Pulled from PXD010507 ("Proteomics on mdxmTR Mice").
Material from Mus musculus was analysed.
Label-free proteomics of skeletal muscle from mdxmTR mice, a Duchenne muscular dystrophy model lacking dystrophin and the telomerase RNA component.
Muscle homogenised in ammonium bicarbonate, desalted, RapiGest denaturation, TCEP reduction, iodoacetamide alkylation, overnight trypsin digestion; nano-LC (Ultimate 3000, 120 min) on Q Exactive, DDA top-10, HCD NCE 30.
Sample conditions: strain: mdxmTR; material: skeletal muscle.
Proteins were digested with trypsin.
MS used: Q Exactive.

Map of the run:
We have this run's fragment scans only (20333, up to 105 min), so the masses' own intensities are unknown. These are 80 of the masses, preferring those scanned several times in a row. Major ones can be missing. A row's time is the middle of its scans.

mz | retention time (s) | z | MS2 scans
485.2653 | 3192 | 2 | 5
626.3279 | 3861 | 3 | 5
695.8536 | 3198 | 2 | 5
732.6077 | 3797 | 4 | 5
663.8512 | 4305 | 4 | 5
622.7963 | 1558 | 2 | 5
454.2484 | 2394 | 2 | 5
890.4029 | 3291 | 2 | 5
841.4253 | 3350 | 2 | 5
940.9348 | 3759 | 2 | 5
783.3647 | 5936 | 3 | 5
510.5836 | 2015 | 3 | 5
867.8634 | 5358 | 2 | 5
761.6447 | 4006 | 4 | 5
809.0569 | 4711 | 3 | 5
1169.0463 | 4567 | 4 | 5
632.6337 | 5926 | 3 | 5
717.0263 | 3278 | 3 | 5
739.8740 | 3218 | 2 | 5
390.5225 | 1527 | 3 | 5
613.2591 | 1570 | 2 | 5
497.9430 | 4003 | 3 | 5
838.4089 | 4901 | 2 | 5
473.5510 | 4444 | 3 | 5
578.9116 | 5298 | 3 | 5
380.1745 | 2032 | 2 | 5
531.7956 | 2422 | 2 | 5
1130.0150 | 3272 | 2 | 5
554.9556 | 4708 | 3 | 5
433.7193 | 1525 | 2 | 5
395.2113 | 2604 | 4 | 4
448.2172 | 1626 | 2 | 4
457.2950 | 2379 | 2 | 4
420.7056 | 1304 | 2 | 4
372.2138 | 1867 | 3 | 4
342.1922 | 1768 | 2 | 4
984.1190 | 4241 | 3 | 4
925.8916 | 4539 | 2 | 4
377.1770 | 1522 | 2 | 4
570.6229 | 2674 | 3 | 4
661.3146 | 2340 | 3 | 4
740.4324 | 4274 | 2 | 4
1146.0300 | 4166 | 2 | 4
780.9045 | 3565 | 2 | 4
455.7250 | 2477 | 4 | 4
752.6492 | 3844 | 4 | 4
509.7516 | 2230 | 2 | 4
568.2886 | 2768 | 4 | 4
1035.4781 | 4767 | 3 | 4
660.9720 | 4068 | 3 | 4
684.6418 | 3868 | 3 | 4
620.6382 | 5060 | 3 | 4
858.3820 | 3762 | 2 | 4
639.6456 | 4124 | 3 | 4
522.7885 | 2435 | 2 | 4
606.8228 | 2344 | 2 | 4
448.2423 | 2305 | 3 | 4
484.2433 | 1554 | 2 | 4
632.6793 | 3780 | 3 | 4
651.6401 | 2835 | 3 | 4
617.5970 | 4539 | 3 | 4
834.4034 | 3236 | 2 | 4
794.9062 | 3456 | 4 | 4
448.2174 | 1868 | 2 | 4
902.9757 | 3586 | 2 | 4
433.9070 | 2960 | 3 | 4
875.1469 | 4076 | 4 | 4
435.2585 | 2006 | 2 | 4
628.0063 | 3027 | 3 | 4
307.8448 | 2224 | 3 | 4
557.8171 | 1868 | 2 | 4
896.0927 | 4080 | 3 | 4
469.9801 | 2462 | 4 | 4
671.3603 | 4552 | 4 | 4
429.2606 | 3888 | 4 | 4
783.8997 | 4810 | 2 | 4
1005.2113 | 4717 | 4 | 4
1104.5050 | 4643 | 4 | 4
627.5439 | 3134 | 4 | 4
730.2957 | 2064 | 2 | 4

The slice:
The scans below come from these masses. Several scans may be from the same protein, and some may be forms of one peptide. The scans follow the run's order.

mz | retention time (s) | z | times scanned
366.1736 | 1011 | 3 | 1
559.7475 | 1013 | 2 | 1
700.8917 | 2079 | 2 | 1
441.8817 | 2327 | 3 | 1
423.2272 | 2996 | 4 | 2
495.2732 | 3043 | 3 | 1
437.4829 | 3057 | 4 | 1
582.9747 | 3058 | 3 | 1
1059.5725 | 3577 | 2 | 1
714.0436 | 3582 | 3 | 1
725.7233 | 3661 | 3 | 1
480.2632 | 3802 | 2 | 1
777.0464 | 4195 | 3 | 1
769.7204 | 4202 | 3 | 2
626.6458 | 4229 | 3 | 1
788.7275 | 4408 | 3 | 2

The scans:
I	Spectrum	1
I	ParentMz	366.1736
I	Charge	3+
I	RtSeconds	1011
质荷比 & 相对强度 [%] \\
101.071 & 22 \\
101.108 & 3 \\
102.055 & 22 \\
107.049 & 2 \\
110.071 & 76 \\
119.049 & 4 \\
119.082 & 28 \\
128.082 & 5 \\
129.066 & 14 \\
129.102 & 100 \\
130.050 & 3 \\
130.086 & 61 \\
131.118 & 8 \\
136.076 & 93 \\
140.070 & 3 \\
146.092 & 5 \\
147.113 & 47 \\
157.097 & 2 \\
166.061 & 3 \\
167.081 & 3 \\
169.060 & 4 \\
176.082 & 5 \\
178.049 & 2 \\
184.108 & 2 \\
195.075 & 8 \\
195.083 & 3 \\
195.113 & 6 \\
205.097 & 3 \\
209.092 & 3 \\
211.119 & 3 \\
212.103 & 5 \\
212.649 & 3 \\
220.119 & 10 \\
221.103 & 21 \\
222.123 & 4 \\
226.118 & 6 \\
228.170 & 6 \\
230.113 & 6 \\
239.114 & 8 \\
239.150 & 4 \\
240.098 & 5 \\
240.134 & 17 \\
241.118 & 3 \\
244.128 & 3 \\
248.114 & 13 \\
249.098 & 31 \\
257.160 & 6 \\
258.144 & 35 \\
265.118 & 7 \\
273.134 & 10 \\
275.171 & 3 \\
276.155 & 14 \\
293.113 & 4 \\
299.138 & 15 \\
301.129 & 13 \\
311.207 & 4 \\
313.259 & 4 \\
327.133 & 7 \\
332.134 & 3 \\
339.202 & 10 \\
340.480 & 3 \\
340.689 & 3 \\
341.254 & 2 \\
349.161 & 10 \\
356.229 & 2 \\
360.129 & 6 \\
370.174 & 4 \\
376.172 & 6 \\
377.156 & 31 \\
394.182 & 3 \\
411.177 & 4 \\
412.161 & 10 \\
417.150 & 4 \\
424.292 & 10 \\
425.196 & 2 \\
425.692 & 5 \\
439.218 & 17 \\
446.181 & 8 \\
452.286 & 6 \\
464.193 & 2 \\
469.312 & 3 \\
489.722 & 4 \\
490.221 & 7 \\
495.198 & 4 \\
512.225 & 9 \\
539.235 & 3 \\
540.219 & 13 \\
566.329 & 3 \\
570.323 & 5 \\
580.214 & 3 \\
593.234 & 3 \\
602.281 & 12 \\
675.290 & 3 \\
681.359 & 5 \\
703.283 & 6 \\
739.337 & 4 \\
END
Fragment assignments: imm(Q) (101.071) | imm(K) (101.108) | imm(E) (102.055) | imm(H) (110.071) | y1-H2O+ (129.102) | y1-NH3+ (130.086) | imm(Y) (136.076) | y1+ (147.113) | b2-H2O+ (212.103) | b2+ (230.113) | b4-H2O++ (239.114) | y2-H2O+ (258.144) | y2+ (276.155) | y5++ (370.174) | internal QQH (394.182) | y6-H2O++ (425.196) | y6-NH3++ (425.692) | y3+ (439.218) | internal HYY (464.193) | y7-NH3++ (489.722) | internal HYYE (593.234) | y4+ (602.281) | y5+ (739.337)
Leading candidate: TQQHYYEK, 0.99
Source protein: Glycogen phosphorylase, muscle form (Pygm, Q9WUB3)

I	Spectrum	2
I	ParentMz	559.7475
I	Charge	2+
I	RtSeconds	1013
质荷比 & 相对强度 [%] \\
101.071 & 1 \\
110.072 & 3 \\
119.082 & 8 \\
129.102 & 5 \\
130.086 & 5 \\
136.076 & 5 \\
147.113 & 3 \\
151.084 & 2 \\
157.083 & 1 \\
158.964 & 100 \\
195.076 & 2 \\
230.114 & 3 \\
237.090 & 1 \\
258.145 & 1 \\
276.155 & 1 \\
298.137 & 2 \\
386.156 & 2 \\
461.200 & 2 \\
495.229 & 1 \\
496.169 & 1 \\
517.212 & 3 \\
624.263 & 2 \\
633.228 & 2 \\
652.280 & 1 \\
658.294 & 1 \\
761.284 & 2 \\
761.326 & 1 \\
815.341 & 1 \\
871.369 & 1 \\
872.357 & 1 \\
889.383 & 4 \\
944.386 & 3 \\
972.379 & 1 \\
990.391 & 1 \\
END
Relative to scan 1, the neutral mass is about 21.98 Da heavier. The peaks in common include scan 1's b2+ and y1+. Shifted by that mass: that scan's y2+ to 298.137, y3+ to 461.200, y4+ to 624.263, y5+ to 761.326.
Fragment assignments: imm(Q) (101.071) | imm(H) (110.072) | y1-H2O+ (129.102) | y1-NH3+ (130.086) | imm(Y) (136.076) | y1+ (147.113) | b2+ (230.114) | y2+ (298.137) | y3+ (461.200) | b4+ (495.229) | y4+ (624.263) | b5+ (658.294) | y5+ (761.326) | y6-H2O+ (871.369) | y6-NH3+ (872.357) | y6+ (889.383) | a7+ (944.386) | b7+ (972.379)
Leading candidate: TQQHYYEK + a sodium ion in place of a proton (+21.982 Da) (site open), 0.90
Source protein: Glycogen phosphorylase, muscle form (Pygm, Q9WUB3)

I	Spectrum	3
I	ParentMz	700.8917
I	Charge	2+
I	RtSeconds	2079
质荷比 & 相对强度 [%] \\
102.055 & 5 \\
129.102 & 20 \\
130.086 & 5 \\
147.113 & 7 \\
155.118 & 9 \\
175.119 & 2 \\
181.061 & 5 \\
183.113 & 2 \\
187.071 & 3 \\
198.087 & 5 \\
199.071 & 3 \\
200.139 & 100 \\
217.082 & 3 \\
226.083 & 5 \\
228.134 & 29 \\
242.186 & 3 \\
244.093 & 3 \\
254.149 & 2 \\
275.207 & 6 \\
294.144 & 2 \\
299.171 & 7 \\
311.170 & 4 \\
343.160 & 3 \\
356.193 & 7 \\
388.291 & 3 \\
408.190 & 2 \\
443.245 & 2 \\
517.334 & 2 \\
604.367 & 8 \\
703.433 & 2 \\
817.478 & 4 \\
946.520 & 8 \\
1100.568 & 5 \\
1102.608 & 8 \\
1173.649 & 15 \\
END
Fragment assignments: imm(E) (102.055) | y1-H2O+ (129.102) | y1-NH3+ (130.086) | y1+ (147.113) | internal SE-H2O (199.071) | a2+ (200.139) | internal SE (217.082) | internal EN-H2O (226.083) | b2+ (228.134) | internal LK (242.186) | internal EN (244.093) | y2+ (275.207) | b3+ (299.171) | internal VEN (343.160) | b4+ (356.193) | y3+ (388.291) | y4+ (517.334) | y5+ (604.367) | y6+ (703.433) | y7+ (817.478) | y8+ (946.520) | y10+ (1102.608) | y11+ (1173.649)
Leading candidate: [Carbamidomethyl]-GLAGVENVSELKK, 0.70 / another sequence or form, 0.30
Source protein: Glycogen phosphorylase, muscle form (Pygm, Q9WUB3), if the peptide is right

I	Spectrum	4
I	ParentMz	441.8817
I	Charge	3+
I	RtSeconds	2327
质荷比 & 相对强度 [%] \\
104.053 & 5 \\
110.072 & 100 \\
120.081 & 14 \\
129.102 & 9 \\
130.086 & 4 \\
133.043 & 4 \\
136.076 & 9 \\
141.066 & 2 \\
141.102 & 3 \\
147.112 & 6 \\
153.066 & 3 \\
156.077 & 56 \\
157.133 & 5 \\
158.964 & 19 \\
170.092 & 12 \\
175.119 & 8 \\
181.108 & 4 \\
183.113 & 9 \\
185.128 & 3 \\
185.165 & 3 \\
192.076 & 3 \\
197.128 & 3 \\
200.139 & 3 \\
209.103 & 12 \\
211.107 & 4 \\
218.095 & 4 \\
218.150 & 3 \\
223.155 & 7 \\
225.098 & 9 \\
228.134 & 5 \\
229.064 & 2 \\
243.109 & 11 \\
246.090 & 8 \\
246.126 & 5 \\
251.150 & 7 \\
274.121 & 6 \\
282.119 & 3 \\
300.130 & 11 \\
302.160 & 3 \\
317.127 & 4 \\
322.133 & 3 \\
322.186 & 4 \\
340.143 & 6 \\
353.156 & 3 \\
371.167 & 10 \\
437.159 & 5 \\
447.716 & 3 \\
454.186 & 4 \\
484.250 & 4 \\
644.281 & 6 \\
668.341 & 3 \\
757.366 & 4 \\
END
Fragment assignments: imm(M) (104.053) | imm(H) (110.072) | imm(C(cam)) (133.043) | y1+ (156.077) | internal IA-CO (157.133) | internal AH-CO (181.108) | internal IA (185.128) | a2+ (200.139) | internal AH (209.103) | b2-NH3+ (211.107) | internal NM-CO (218.095) | internal HL-CO (223.155) | y2-H2O+ (225.098) | b2+ (228.134) | y2+ (243.109) | internal NM (246.090) | internal LC[Carbamidomethyl]-CO (246.126) | internal HL (251.150) | internal LC[Carbamidomethyl] (274.121) | y3-H2O+ (282.119) | y3+ (300.130) | internal NMA (317.127) | internal AHL (322.186) | internal MAH (340.143) | y4-H2O+ (353.156) | y4+ (371.167) | y8++ (447.716) | internal NMAH (454.186) | y5+ (484.250) | y6+ (644.281) | y7+ (757.366)
Leading candidate: INMAHLC[Carbamidomethyl]IAGSH, 0.99
Source protein: Glycogen phosphorylase, muscle form (Pygm, Q9WUB3)

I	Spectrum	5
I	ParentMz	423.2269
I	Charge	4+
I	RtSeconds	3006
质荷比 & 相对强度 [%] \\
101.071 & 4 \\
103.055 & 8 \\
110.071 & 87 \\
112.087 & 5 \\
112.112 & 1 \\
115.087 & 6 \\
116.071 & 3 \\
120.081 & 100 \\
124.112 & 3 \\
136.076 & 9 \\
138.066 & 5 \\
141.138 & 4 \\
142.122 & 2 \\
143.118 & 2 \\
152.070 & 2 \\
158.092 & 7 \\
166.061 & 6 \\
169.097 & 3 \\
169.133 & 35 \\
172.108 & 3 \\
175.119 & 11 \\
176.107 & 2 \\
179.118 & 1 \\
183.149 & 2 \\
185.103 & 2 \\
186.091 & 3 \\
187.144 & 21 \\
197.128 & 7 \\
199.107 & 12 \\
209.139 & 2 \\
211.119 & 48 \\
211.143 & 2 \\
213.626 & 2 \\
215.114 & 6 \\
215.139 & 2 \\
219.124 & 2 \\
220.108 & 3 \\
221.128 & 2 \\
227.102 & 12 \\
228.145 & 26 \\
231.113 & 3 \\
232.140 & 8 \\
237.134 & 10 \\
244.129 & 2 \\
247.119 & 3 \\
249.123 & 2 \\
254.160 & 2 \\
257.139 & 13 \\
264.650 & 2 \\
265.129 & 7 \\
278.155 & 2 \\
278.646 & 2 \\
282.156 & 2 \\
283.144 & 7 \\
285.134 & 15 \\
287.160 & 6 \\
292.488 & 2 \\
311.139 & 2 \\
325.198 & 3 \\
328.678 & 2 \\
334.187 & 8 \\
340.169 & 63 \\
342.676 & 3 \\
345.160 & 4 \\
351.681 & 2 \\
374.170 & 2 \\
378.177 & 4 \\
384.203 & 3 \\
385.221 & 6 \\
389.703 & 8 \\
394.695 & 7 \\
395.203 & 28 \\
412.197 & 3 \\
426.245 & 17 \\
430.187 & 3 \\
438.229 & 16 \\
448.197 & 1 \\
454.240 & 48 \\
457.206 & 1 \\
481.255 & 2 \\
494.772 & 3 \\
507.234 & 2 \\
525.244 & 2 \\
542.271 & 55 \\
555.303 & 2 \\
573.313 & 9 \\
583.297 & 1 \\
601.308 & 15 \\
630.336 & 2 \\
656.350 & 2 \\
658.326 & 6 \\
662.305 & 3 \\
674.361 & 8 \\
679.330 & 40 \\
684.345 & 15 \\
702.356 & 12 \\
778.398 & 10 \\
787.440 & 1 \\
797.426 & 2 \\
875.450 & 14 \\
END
Fragment assignments: imm(H) (110.071) | imm(R-NH3) (112.087) | imm(F) (120.081) | imm(Y) (136.076) | y1-NH3+ (158.092) | internal PV-CO (169.133) | y1+ (175.119) | internal LP-CO (183.149) | internal TL-CO (187.144) | internal PV (197.128) | internal PE-CO (199.107) | internal VH-CO (209.139) | b2-NH3+ (211.119) | internal LP (211.143) | y2-NH3+ (215.114) | internal TL (215.139) | internal FT-CO (221.128) | internal PE (227.102) | b2+ (228.145) | internal FT-H2O (231.113) | y2+ (232.140) | internal VH (237.134) | internal FT (249.123) | internal RP (254.160) | internal HF-CO (257.139) | internal FY-CO (283.144) | internal HF (285.134) | y7+++ (292.488) | internal FY (311.139) | b3+ (325.198) | internal PVH (334.187) | y5++ (340.169) | b6-H2O++ (342.676) | b6++ (351.681) | internal PEF (374.170) | y3-NH3+ (378.177) | internal VHF (384.203) | y6++ (389.703) | y3+ (395.203) | a4+ (426.245) | y7++ (438.229) | internal HFY (448.197) | b4+ (454.240) | internal PVHF (481.255) | y8++ (494.772) | y4-NH3+ (525.244) | y4+ (542.271) | a5+ (573.313) | b5-H2O+ (583.297) | b5+ (601.308) | y5-NH3+ (662.305) | a6+ (674.361) | y5+ (679.330) | b6-H2O+ (684.345) | b6+ (702.356) | y6+ (778.398) | b7-H2O+ (797.426) | y7+ (875.450)
Leading candidate: ARPEFTLPVHFYGR, 0.99
Source protein: Glycogen phosphorylase, muscle form (Pygm, Q9WUB3)

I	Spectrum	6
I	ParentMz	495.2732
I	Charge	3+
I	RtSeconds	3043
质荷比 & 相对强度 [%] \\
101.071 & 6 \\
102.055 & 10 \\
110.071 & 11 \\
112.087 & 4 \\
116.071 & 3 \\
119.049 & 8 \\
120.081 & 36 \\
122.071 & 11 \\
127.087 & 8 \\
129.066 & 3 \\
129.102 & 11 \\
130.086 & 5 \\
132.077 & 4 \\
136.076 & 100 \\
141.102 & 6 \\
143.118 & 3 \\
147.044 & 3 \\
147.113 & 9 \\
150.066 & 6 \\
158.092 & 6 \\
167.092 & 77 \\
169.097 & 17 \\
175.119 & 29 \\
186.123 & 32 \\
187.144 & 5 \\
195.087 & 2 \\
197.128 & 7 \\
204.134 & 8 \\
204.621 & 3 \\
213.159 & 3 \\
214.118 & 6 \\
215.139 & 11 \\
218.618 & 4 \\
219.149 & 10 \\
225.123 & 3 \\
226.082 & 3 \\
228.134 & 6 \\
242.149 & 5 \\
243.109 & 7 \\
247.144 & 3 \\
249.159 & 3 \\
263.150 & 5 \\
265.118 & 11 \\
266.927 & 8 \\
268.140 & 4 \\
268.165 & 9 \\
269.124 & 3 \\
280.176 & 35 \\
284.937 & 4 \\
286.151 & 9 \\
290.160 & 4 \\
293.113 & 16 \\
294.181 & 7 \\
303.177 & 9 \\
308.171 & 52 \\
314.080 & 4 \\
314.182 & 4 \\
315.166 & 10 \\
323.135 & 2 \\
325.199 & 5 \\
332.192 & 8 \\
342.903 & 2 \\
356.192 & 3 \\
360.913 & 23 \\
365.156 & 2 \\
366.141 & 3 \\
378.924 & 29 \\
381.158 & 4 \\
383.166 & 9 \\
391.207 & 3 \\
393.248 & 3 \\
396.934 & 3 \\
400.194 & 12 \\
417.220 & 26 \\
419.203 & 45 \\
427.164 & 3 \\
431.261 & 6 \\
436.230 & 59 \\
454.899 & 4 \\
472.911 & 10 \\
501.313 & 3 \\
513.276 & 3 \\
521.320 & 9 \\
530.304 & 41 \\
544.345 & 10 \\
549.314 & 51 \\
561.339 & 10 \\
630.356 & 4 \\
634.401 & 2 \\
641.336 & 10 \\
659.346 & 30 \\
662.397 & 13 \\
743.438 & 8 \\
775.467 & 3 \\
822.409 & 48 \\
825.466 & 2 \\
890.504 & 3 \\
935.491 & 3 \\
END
Fragment assignments: imm(Q) (101.071) | imm(E) (102.055) | imm(H) (110.071) | imm(R-NH3) (112.087) | imm(Y) (136.076) | y1-NH3+ (158.092) | a1+ (167.092) | y1+ (175.119) | b1+ (195.087) | b3++ (218.618) | internal IN (228.134) | internal LQ (242.149) | internal NQ (243.109) | internal YE-CO (265.118) | a2+ (280.176) | y2-NH3+ (286.151) | b2-H2O+ (290.160) | internal YE (293.113) | y2+ (303.177) | b2+ (308.171) | internal INQ (356.192) | y3-NH3+ (400.194) | y3+ (417.220) | b3-NH3+ (419.203) | b3+ (436.230) | y4-NH3+ (513.276) | a4+ (521.320) | y4+ (530.304) | b4+ (549.314) | a5+ (634.401) | y5-H2O+ (641.336) | y5+ (659.346) | b5+ (662.397) | y6+ (822.409) | b6+ (825.466) | y7+ (935.491)
Leading candidate: [Carbamidomethyl]-HLQIIYEINQR, 0.75 / H[Carbamidomethyl]LQIIYEINQR, 0.10
The peaks do not settle the modification site.
Source protein: Glycogen phosphorylase, muscle form (Pygm, Q9WUB3)

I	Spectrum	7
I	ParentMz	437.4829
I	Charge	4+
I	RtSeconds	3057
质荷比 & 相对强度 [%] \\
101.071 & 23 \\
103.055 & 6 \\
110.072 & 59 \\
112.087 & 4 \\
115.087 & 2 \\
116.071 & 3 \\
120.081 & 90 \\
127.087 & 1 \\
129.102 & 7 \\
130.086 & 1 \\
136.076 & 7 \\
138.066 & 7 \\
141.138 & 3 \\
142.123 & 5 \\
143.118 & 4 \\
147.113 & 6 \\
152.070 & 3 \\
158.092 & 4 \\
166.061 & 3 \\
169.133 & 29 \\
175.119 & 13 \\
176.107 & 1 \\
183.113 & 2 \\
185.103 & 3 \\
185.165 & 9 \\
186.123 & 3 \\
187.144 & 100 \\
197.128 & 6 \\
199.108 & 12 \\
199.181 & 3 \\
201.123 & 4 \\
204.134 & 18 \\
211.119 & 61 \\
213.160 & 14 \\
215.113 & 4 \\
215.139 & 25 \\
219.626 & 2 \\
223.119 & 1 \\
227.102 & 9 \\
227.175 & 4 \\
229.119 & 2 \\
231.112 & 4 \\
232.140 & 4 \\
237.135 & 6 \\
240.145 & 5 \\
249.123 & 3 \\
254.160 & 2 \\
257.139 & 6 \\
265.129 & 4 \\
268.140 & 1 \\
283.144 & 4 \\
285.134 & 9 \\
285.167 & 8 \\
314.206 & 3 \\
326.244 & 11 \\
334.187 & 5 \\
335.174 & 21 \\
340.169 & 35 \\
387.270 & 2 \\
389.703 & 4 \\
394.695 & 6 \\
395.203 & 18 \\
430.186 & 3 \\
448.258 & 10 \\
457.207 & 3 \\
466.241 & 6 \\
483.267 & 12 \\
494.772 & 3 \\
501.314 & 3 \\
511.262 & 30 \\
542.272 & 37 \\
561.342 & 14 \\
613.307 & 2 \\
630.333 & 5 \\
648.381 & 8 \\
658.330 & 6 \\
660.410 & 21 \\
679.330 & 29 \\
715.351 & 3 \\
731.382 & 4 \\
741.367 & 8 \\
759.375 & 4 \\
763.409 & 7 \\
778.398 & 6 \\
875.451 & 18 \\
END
Against scan 5, the neutral mass is about 57.02 Da heavier. Shared peaks include that scan's y3+, y4+, y5+, y5++, y6+, y6++, y7+ and y8++. Moved by the same mass: that scan's b2+ to 285.167, b4+ to 511.262, b5+ to 658.330, b6+ to 759.375.
Fragment assignments: a1+ (101.071) | imm(H) (110.072) | imm(R-NH3) (112.087) | imm(F) (120.081) | imm(Y) (136.076) | y1-NH3+ (158.092) | internal PV-CO (169.133) | y1+ (175.119) | internal TL-CO (187.144) | internal PV (197.128) | internal PE-CO (199.108) | y2-NH3+ (215.113) | internal TL (215.139) | internal PE (227.102) | internal FT-H2O (231.112) | y2+ (232.140) | internal VH (237.135) | internal FT (249.123) | internal RP (254.160) | internal HF-CO (257.139) | b2-NH3+ (268.140) | internal HF (285.134) | b2+ (285.167) | internal PVH (334.187) | y5++ (340.169) | y6++ (389.703) | y3+ (395.203) | a4+ (483.267) | y8++ (494.772) | b4+ (511.262) | y4+ (542.272) | a5+ (630.333) | b5+ (658.330) | y5+ (679.330) | a6+ (731.382) | b6-H2O+ (741.367) | b6+ (759.375) | y6+ (778.398) | y7+ (875.451)
Leading candidate: [Carbamidomethyl]-ARPEFTLPVHFYGR, 0.70 / another sequence or form, 0.30
Source protein: Glycogen phosphorylase, muscle form (Pygm, Q9WUB3), if the peptide is right

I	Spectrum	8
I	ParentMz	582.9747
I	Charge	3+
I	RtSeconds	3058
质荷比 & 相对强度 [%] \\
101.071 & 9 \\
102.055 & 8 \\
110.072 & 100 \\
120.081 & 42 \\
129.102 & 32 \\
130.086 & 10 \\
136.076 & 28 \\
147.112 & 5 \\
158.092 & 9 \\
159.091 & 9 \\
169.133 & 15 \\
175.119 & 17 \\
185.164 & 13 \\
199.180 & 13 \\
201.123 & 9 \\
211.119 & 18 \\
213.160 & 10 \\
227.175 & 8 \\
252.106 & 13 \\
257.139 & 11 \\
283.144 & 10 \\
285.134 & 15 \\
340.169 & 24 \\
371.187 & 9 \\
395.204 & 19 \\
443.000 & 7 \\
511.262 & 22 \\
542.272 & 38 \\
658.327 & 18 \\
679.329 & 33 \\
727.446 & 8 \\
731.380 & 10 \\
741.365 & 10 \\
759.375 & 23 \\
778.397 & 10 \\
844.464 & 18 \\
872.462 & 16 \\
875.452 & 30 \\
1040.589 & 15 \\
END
Relative to scan 5, this peptide measures about 57.02 Da heavier. The peaks in common include scan 5's y1+, y3+, y4+, y5+, y5++, y6+ and y7+. Moved by the same mass: that scan's b4+ to 511.262, b5+ to 658.327, b6+ to 759.375.
Fragment assignments: a1+ (101.071) | imm(E) (102.055) | imm(H) (110.072) | imm(F) (120.081) | imm(Y) (136.076) | y1-NH3+ (158.092) | y1+ (175.119) | internal HF-CO (257.139) | internal HF (285.134) | y5++ (340.169) | b6-H2O++ (371.187) | y3+ (395.204) | b4+ (511.262) | y4+ (542.272) | b5+ (658.327) | y5+ (679.329) | a6+ (731.380) | b6-H2O+ (741.365) | b6+ (759.375) | y6+ (778.397) | a7+ (844.464) | b7+ (872.462) | y7+ (875.452)
Leading candidate: [Carbamidomethyl]-ARPEFTLPVHFYGR, 0.55 / ARPE[Carbamidomethyl]FTLPVHFYGR, 0.10 / another sequence or form, 0.35
The peaks do not settle the modification site.
Source protein: Glycogen phosphorylase, muscle form (Pygm, Q9WUB3), if the peptide is right

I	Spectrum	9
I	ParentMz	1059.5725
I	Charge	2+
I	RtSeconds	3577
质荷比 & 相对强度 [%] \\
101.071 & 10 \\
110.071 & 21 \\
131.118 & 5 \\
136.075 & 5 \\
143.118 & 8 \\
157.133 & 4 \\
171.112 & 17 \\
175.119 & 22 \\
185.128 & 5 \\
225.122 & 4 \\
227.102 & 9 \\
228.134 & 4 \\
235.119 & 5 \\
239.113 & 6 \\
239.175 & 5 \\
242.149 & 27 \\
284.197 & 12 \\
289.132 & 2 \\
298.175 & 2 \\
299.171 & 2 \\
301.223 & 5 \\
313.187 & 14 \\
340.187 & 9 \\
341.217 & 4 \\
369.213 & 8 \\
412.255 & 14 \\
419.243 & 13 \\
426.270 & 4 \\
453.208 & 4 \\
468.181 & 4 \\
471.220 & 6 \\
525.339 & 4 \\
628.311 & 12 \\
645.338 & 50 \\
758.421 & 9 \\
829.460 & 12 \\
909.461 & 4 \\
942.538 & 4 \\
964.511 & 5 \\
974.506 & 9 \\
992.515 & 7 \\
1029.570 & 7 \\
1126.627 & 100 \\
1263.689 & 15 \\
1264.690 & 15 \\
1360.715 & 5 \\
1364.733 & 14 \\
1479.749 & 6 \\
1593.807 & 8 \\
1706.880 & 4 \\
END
Fragment assignments: imm(Q) (101.071) | imm(H) (110.071) | a2+ (143.118) | internal AI-CO (157.133) | b2+ (171.112) | y1+ (175.119) | internal AI (185.128) | internal PE (227.102) | internal LN (228.134) | internal HP (235.119) | internal TH (239.113) | internal IQ (242.149) | b3+ (284.197) | y2-NH3+ (289.132) | internal PSL (298.175) | internal AIQ (313.187) | internal IPE (340.187) | internal PSLA (369.213) | b4+ (412.255) | y3+ (419.243) | internal AIQL (426.270) | internal NDTH (468.181) | internal QLND (471.220) | b5+ (525.339) | y5-NH3+ (628.311) | y5+ (645.338) | y6+ (758.421) | y7+ (829.460) | y16-NH3++ (909.461) | y8+ (942.538) | b9+ (992.515) | y9+ (1029.570) | y10+ (1126.627) | y11+ (1263.689) | y11+ isotope (1264.690) | b13+ (1360.715) | y12+ (1364.733) | y13+ (1479.749) | y14+ (1593.807) | y15+ (1706.880)
Leading candidate: VAIQLNDTHPSLAIPELMR, 0.99
Source protein: Glycogen phosphorylase, muscle form (Pygm, Q9WUB3)

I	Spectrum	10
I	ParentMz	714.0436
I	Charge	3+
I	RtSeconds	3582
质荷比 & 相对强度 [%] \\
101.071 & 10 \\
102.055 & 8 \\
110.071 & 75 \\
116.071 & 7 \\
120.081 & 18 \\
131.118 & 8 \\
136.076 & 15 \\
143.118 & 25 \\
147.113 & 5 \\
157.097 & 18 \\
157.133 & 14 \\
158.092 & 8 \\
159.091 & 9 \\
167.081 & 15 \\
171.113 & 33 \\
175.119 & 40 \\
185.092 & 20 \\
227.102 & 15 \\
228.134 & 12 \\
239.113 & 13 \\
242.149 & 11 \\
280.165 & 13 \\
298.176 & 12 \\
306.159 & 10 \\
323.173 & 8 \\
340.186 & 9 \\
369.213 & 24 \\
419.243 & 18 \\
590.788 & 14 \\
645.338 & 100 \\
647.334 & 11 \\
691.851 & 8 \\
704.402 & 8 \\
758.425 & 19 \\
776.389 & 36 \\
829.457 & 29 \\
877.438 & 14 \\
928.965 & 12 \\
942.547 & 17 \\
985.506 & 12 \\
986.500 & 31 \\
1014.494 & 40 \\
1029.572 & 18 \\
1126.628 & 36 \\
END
Against scan 9, the neutral mass is about 21.98 Da heavier. The peaks in common include that scan's y1+, y3+, y5+, y6+, y7+, y8+, y9+ and y10+. Shifted by that mass: scan 9's b9+ to 1014.494.
Fragment assignments: imm(Q) (101.071) | imm(E) (102.055) | imm(H) (110.071) | a2+ (143.118) | internal PS-CO (157.097) | y1-NH3+ (158.092) | internal PS-H2O (167.081) | b2+ (171.113) | y1+ (175.119) | internal PS (185.092) | internal PE (227.102) | internal LN (228.134) | internal TH (239.113) | internal IQ (242.149) | internal PSL-H2O (280.165) | internal PSL (298.176) | y2+ (306.159) | y5++ (323.173) | internal IPE (340.186) | internal PSLA (369.213) | y3+ (419.243) | b11-H2O++ (590.788) | y5+ (645.338) | b12-H2O++ (647.334) | b13++ (691.851) | y6+ (758.425) | b7+ (776.389) | y7+ (829.457) | b8+ (877.438) | y16++ (928.965) | y8+ (942.547) | y17++ (985.506) | a9+ (986.500) | b9+ (1014.494) | y9+ (1029.572) | y10+ (1126.628)
Leading candidate: VAIQLNDTHPSLAIPELMR with a sodium ion in place of a proton (+21.982 Da) (unlocalised), 0.90
Source protein: Glycogen phosphorylase, muscle form (Pygm, Q9WUB3)

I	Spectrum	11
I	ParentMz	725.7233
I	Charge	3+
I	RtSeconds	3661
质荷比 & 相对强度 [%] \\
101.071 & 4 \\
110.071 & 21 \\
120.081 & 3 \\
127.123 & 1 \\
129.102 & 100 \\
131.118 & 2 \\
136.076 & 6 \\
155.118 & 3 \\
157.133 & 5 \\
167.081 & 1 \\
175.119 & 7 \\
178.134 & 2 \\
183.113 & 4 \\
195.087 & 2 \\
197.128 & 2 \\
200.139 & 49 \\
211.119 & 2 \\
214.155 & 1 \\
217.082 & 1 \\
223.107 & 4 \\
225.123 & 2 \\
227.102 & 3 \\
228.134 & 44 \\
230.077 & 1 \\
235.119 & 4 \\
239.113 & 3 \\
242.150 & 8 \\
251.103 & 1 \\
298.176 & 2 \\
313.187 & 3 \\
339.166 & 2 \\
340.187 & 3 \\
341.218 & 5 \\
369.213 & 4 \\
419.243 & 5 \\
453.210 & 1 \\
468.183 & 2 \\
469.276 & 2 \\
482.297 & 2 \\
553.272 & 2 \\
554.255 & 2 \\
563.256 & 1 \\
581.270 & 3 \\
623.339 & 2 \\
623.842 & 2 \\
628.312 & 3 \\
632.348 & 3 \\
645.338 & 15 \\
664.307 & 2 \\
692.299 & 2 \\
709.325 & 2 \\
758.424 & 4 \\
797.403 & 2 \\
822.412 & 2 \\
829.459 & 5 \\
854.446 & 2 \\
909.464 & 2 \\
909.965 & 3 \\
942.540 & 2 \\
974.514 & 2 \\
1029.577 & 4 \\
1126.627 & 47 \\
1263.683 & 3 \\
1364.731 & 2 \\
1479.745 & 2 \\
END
Compared with scan 9, the neutral mass is about 57.02 Da heavier. Recurring here: scan 9's y5+, y6+, y7+, y8+, y9+, y10+, y11+ and y12+. Moved by the same mass: scan 9's b2+ to 228.134, b3+ to 341.218, b4+ to 469.276.
Fragment assignments: imm(Q) (101.071) | imm(H) (110.071) | a1+ (129.102) | y1+ (175.119) | a2+ (200.139) | internal TH-CO (211.119) | internal IQ-CO (214.155) | internal DT (217.082) | internal PE (227.102) | b2+ (228.134) | internal ND (230.077) | internal HP (235.119) | internal TH (239.113) | internal IQ (242.150) | internal PSL (298.176) | internal AIQ (313.187) | internal IPE (340.187) | b3+ (341.218) | internal PSLA (369.213) | y3+ (419.243) | internal NDTH (468.183) | b4+ (469.276) | internal PSLAI (482.297) | y11-H2O++ (623.339) | y11-H2O++ isotope (623.842) | y5-NH3+ (628.312) | y11++ (632.348) | y5+ (645.338) | y6+ (758.424) | y14++ (797.403) | y7+ (829.459) | y16-NH3++ (909.464) | y16-NH3++ isotope (909.965) | y8+ (942.540) | y17++ (974.514) | y9+ (1029.577) | y10+ (1126.627) | y11+ (1263.683) | y12+ (1364.731)
Leading candidate: [Carbamidomethyl]-VAIQLNDTHPSLAIPELMR, 0.70 / another sequence or form, 0.30
Source protein: Glycogen phosphorylase, muscle form (Pygm, Q9WUB3), if the peptide is right

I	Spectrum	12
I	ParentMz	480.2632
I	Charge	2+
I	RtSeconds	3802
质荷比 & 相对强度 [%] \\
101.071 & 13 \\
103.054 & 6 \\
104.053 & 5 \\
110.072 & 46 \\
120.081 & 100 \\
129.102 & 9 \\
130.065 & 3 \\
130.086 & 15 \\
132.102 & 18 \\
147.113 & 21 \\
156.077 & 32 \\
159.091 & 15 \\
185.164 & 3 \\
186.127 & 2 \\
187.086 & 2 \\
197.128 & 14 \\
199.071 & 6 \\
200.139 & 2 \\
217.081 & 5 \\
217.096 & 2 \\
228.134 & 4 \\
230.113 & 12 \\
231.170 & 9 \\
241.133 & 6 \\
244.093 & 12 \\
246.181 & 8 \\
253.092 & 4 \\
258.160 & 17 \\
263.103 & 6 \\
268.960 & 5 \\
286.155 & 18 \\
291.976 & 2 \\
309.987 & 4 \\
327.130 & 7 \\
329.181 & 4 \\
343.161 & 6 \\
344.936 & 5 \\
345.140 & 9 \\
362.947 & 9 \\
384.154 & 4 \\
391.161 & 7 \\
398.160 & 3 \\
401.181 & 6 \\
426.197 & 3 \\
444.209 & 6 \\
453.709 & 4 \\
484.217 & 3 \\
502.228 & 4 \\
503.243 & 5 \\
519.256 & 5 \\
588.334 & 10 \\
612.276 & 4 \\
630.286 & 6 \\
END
Fragment assignments: imm(Q) (101.071) | y1+ (132.102) | imm(W) (159.091) | y2+ (231.170) | a2+ (258.160) | b2+ (286.155) | b3+ (401.181) | b4-H2O+ (484.217) | b4+ (502.228) | b5-H2O+ (612.276) | b5+ (630.286)
Leading candidate: WVDTQVVL, 0.99
Source protein: Glycogen phosphorylase, muscle form (Pygm, Q9WUB3) (or a close relative)

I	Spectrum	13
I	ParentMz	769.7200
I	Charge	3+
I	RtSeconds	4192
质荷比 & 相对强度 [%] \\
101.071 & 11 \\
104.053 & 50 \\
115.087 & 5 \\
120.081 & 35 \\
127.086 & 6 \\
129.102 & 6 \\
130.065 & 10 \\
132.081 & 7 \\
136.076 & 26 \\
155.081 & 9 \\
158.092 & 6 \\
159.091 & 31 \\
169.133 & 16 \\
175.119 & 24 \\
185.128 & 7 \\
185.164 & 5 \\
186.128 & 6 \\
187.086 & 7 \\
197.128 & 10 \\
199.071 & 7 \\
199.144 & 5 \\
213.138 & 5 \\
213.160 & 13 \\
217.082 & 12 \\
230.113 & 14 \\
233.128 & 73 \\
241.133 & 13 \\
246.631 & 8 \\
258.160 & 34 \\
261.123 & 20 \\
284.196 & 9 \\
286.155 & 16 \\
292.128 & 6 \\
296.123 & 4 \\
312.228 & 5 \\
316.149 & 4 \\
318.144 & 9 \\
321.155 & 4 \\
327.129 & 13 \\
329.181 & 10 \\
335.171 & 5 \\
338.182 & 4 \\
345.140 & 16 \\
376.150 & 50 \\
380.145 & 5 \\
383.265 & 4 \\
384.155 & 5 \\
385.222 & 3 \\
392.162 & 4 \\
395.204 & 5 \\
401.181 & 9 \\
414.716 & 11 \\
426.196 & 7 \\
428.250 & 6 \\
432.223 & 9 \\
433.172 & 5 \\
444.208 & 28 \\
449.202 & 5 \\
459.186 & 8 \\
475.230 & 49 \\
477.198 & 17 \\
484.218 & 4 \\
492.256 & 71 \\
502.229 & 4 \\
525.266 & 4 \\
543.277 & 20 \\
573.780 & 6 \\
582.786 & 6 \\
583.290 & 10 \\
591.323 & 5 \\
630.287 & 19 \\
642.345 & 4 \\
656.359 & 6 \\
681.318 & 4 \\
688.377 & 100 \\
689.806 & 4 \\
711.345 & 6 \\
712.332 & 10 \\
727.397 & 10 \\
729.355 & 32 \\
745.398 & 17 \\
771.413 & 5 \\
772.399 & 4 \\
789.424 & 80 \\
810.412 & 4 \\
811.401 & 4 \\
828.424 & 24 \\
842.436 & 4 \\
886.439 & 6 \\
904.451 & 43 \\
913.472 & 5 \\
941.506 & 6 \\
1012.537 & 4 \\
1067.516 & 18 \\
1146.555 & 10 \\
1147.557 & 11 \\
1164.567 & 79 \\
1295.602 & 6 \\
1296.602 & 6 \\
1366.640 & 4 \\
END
Relative to scan 12, this peptide measures about 1347.63 Da heavier. The peaks in common include scan 12's b2+, b3+, b4+ and b5+.
Fragment assignments: imm(Q) (101.071) | imm(M) (104.053) | internal PG-CO (127.086) | imm(Y) (136.076) | internal PG (155.081) | y1-NH3+ (158.092) | imm(W) (159.091) | internal PV-CO (169.133) | y1+ (175.119) | internal LA (185.128) | internal VL-CO (185.164) | internal PV (197.128) | internal DT-H2O (199.071) | internal VV (199.144) | internal VL (213.160) | internal DT (217.082) | internal TQ (230.113) | internal PY-CO (233.128) | y4++ (246.631) | a2+ (258.160) | internal PY (261.123) | internal VLA (284.196) | b2+ (286.155) | internal VVL (312.228) | internal VDT (316.149) | internal PGY (318.144) | y2-NH3+ (321.155) | internal DTQ-H2O (327.129) | internal TQV (329.181) | y2+ (338.182) | internal DTQ (345.140) | internal PYD (376.150) | internal YDT (380.145) | internal VVLA (383.265) | internal MPY (392.162) | y3+ (395.204) | b3+ (401.181) | internal TQVV (428.250) | internal VDTQ (444.208) | y4-NH3+ (475.230) | internal PYDT (477.198) | b4-H2O+ (484.218) | y4+ (492.256) | b4+ (502.229) | y10-H2O++ (573.780) | y10++ (582.786) | y5+ (591.323) | b5+ (630.287) | y6+ (688.377) | b6-H2O+ (711.345) | b6-NH3+ (712.332) | b6+ (729.355) | y7-H2O+ (771.413) | y7-NH3+ (772.399) | y7+ (789.424) | b7-H2O+ (810.412) | b7-NH3+ (811.401) | b7+ (828.424) | y8-H2O+ (886.439) | y8+ (904.451) | b8+ (941.506) | b9+ (1012.537) | y9+ (1067.516) | y10-H2O+ (1146.555) | y10-H2O+ isotope (1147.557) | y10+ (1164.567) | y11+ (1295.602) | y11+ isotope (1296.602) | y12+ (1366.640)
Leading candidate: WVDTQVVLAMPYDTPVPGYR, 0.99
Source protein: Glycogen phosphorylase, muscle form (Pygm, Q9WUB3)

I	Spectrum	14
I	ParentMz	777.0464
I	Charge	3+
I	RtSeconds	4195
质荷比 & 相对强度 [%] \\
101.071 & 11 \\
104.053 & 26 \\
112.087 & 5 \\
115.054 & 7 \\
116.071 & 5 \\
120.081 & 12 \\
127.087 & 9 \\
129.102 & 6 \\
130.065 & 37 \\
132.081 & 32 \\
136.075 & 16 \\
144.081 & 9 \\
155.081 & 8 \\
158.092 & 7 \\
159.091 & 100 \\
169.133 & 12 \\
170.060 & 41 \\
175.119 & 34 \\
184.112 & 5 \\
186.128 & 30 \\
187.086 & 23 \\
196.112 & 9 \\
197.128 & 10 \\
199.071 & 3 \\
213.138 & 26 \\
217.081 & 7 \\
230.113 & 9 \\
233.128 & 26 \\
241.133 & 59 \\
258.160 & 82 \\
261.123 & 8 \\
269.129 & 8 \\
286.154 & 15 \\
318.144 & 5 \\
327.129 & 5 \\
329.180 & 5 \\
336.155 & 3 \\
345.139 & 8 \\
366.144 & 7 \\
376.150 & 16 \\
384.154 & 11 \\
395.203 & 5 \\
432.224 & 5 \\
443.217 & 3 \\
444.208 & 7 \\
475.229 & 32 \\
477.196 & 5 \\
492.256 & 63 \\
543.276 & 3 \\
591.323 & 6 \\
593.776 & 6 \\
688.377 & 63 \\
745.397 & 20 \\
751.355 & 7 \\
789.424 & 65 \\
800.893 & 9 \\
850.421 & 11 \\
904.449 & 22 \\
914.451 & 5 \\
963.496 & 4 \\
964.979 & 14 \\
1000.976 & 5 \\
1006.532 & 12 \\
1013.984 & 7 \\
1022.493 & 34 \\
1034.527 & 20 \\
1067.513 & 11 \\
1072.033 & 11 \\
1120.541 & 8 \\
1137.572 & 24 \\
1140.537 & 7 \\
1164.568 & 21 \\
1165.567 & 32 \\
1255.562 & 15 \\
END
Fragment assignments: none made
Leading candidate: none found

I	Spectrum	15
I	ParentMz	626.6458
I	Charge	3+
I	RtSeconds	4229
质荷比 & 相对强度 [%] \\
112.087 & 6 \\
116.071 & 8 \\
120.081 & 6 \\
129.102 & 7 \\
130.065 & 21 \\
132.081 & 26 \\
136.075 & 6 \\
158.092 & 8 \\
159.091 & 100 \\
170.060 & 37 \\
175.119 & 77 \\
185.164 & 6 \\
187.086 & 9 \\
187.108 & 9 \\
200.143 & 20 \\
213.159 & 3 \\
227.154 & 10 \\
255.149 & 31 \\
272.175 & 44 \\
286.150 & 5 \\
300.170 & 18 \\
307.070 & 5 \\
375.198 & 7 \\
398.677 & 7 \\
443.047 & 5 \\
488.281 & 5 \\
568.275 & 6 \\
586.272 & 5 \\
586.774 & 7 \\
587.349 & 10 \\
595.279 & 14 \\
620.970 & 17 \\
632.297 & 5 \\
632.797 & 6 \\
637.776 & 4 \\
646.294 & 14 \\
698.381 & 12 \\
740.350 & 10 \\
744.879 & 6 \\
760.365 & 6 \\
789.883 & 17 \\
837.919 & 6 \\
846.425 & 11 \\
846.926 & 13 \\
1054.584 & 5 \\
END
Fragment assignments: imm(R-NH3) (112.087) | y1-NH3+ (158.092) | imm(W) (159.091) | y1+ (175.119) | internal LV-CO (185.164) | internal LV (213.159) | a2+ (272.175) | y2-H2O+ (286.150) | b2+ (300.170) | y3+ (375.198) | y4+ (488.281) | y5+ (587.349) | y11-NH3++ (595.279) | p-NH3+++ (620.970) | y13++ (740.350) | y14++ (789.883) | y15-NH3++ (837.919) | y15++ (846.425) | y15++ isotope (846.926)
Leading candidate: WLVLC[Carbamidomethyl]NPGLAEVIAER + a calcium ion in place of two protons (+37.947 Da) (site open), 0.40 / another sequence or form, 0.60
Source protein: Glycogen phosphorylase, muscle form (Pygm, Q9WUB3), if the peptide is right

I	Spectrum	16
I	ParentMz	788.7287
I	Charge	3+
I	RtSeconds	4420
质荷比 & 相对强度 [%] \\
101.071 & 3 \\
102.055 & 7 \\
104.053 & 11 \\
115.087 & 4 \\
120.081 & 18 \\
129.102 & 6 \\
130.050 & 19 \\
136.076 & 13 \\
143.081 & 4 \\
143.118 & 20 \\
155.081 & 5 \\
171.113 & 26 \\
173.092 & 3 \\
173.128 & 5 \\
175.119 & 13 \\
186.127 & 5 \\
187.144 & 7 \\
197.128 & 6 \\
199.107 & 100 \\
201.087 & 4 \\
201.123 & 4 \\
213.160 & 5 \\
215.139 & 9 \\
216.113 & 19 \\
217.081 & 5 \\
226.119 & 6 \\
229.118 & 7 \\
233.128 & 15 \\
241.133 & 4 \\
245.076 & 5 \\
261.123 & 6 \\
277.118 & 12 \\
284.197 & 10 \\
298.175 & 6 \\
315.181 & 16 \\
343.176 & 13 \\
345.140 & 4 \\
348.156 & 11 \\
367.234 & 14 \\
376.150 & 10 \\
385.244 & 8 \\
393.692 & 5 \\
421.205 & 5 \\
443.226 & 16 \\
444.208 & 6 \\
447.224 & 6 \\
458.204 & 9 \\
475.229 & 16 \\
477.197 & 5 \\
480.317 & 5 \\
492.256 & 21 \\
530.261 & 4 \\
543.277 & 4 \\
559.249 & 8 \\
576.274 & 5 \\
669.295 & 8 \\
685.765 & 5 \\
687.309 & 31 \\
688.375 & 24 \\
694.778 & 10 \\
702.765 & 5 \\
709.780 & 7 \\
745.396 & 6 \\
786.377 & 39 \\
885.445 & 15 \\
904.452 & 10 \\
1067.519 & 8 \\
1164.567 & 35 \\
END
Relative to scan 13, this peptide measures about 57.03 Da heavier. The peaks in common include scan 13's y1+, y4+, y6+, y8+, y9+ and y10+. Shifted by that mass: that scan's b2+ to 343.176, b3+ to 458.204, b4+ to 559.249, b5+ to 687.309, b6+ to 786.377.
Fragment assignments: imm(Q) (101.071) | imm(M) (104.053) | imm(Y) (136.076) | internal PG (155.081) | internal TP-CO (171.113) | y1+ (175.119) | internal PV (197.128) | internal TP (199.107) | internal VL (213.160) | a1+ (216.113) | internal DT (217.081) | internal PY-CO (233.128) | internal PY (261.123) | internal VLA (284.197) | internal TPV (298.175) | a2+ (315.181) | b2+ (343.176) | internal DTQ (345.140) | internal PYD (376.150) | internal VDTQ (444.208) | b3+ (458.204) | y4-NH3+ (475.229) | internal PYDT (477.197) | y4+ (492.256) | b4+ (559.249) | b5-H2O+ (669.295) | b5+ (687.309) | y6+ (688.375) | b6+ (786.377) | b7+ (885.445) | y8+ (904.452) | y9+ (1067.519) | y10+ (1164.567)
Leading candidate: [Carbamidomethyl]-WVDTQVVLAMPYDTPVPGYR, 0.75 / another sequence or form, 0.25
Source protein: Glycogen phosphorylase, muscle form (Pygm, Q9WUB3), if the peptide is right

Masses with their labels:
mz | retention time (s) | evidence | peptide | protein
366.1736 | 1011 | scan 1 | TQQHYYEK | Pygm
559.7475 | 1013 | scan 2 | TQQHYYEK and a sodium ion in place of a proton (+21.982 Da), position not fixed by the fragments | Pygm
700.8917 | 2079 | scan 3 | [Carbamidomethyl]-GLAGVENVSELKK (uncertain) | Pygm, if the peptide is right
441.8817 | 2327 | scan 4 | INMAHLC[Carbamidomethyl]IAGSH | Pygm
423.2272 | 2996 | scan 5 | ARPEFTLPVHFYGR | Pygm
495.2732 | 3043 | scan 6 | [Carbamidomethyl]-HLQIIYEINQR (site uncertain) | Pygm
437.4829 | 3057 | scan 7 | [Carbamidomethyl]-ARPEFTLPVHFYGR (uncertain) | Pygm, if the peptide is right
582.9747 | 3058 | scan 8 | [Carbamidomethyl]-ARPEFTLPVHFYGR (uncertain) | Pygm, if the peptide is right
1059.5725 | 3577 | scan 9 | VAIQLNDTHPSLAIPELMR | Pygm
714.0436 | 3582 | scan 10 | VAIQLNDTHPSLAIPELMR with a sodium ion in place of a proton (+21.982 Da); the site is not settled | Pygm
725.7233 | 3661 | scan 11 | [Carbamidomethyl]-VAIQLNDTHPSLAIPELMR (uncertain) | Pygm, if the peptide is right
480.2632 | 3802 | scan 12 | WVDTQVVL | Pygm (or a close relative)
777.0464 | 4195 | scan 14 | not assigned | -
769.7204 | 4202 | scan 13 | WVDTQVVLAMPYDTPVPGYR | Pygm
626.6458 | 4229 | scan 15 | WLVLC[Carbamidomethyl]NPGLAEVIAER plus a calcium ion in place of two protons (+37.947 Da), site not determined (only a guess) | Pygm, if the peptide is right
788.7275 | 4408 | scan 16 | [Carbamidomethyl]-WVDTQVVLAMPYDTPVPGYR (uncertain) | Pygm, if the peptide is right

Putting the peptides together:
- Scans 1, 2, 4, 5, 6, 9, 10, 12 and 13: 7 peptides of Glycogen phosphorylase, muscle form (Pygm, Q9WUB3). These scans cover residues 71-78, 193-206, 216-235, 334-352, 400-410 and 440-451 of its 842 residues. 1 of the peptides could also come from a close relative. Scans 3, 7, 8, 11, 15 and 16 may belong here too.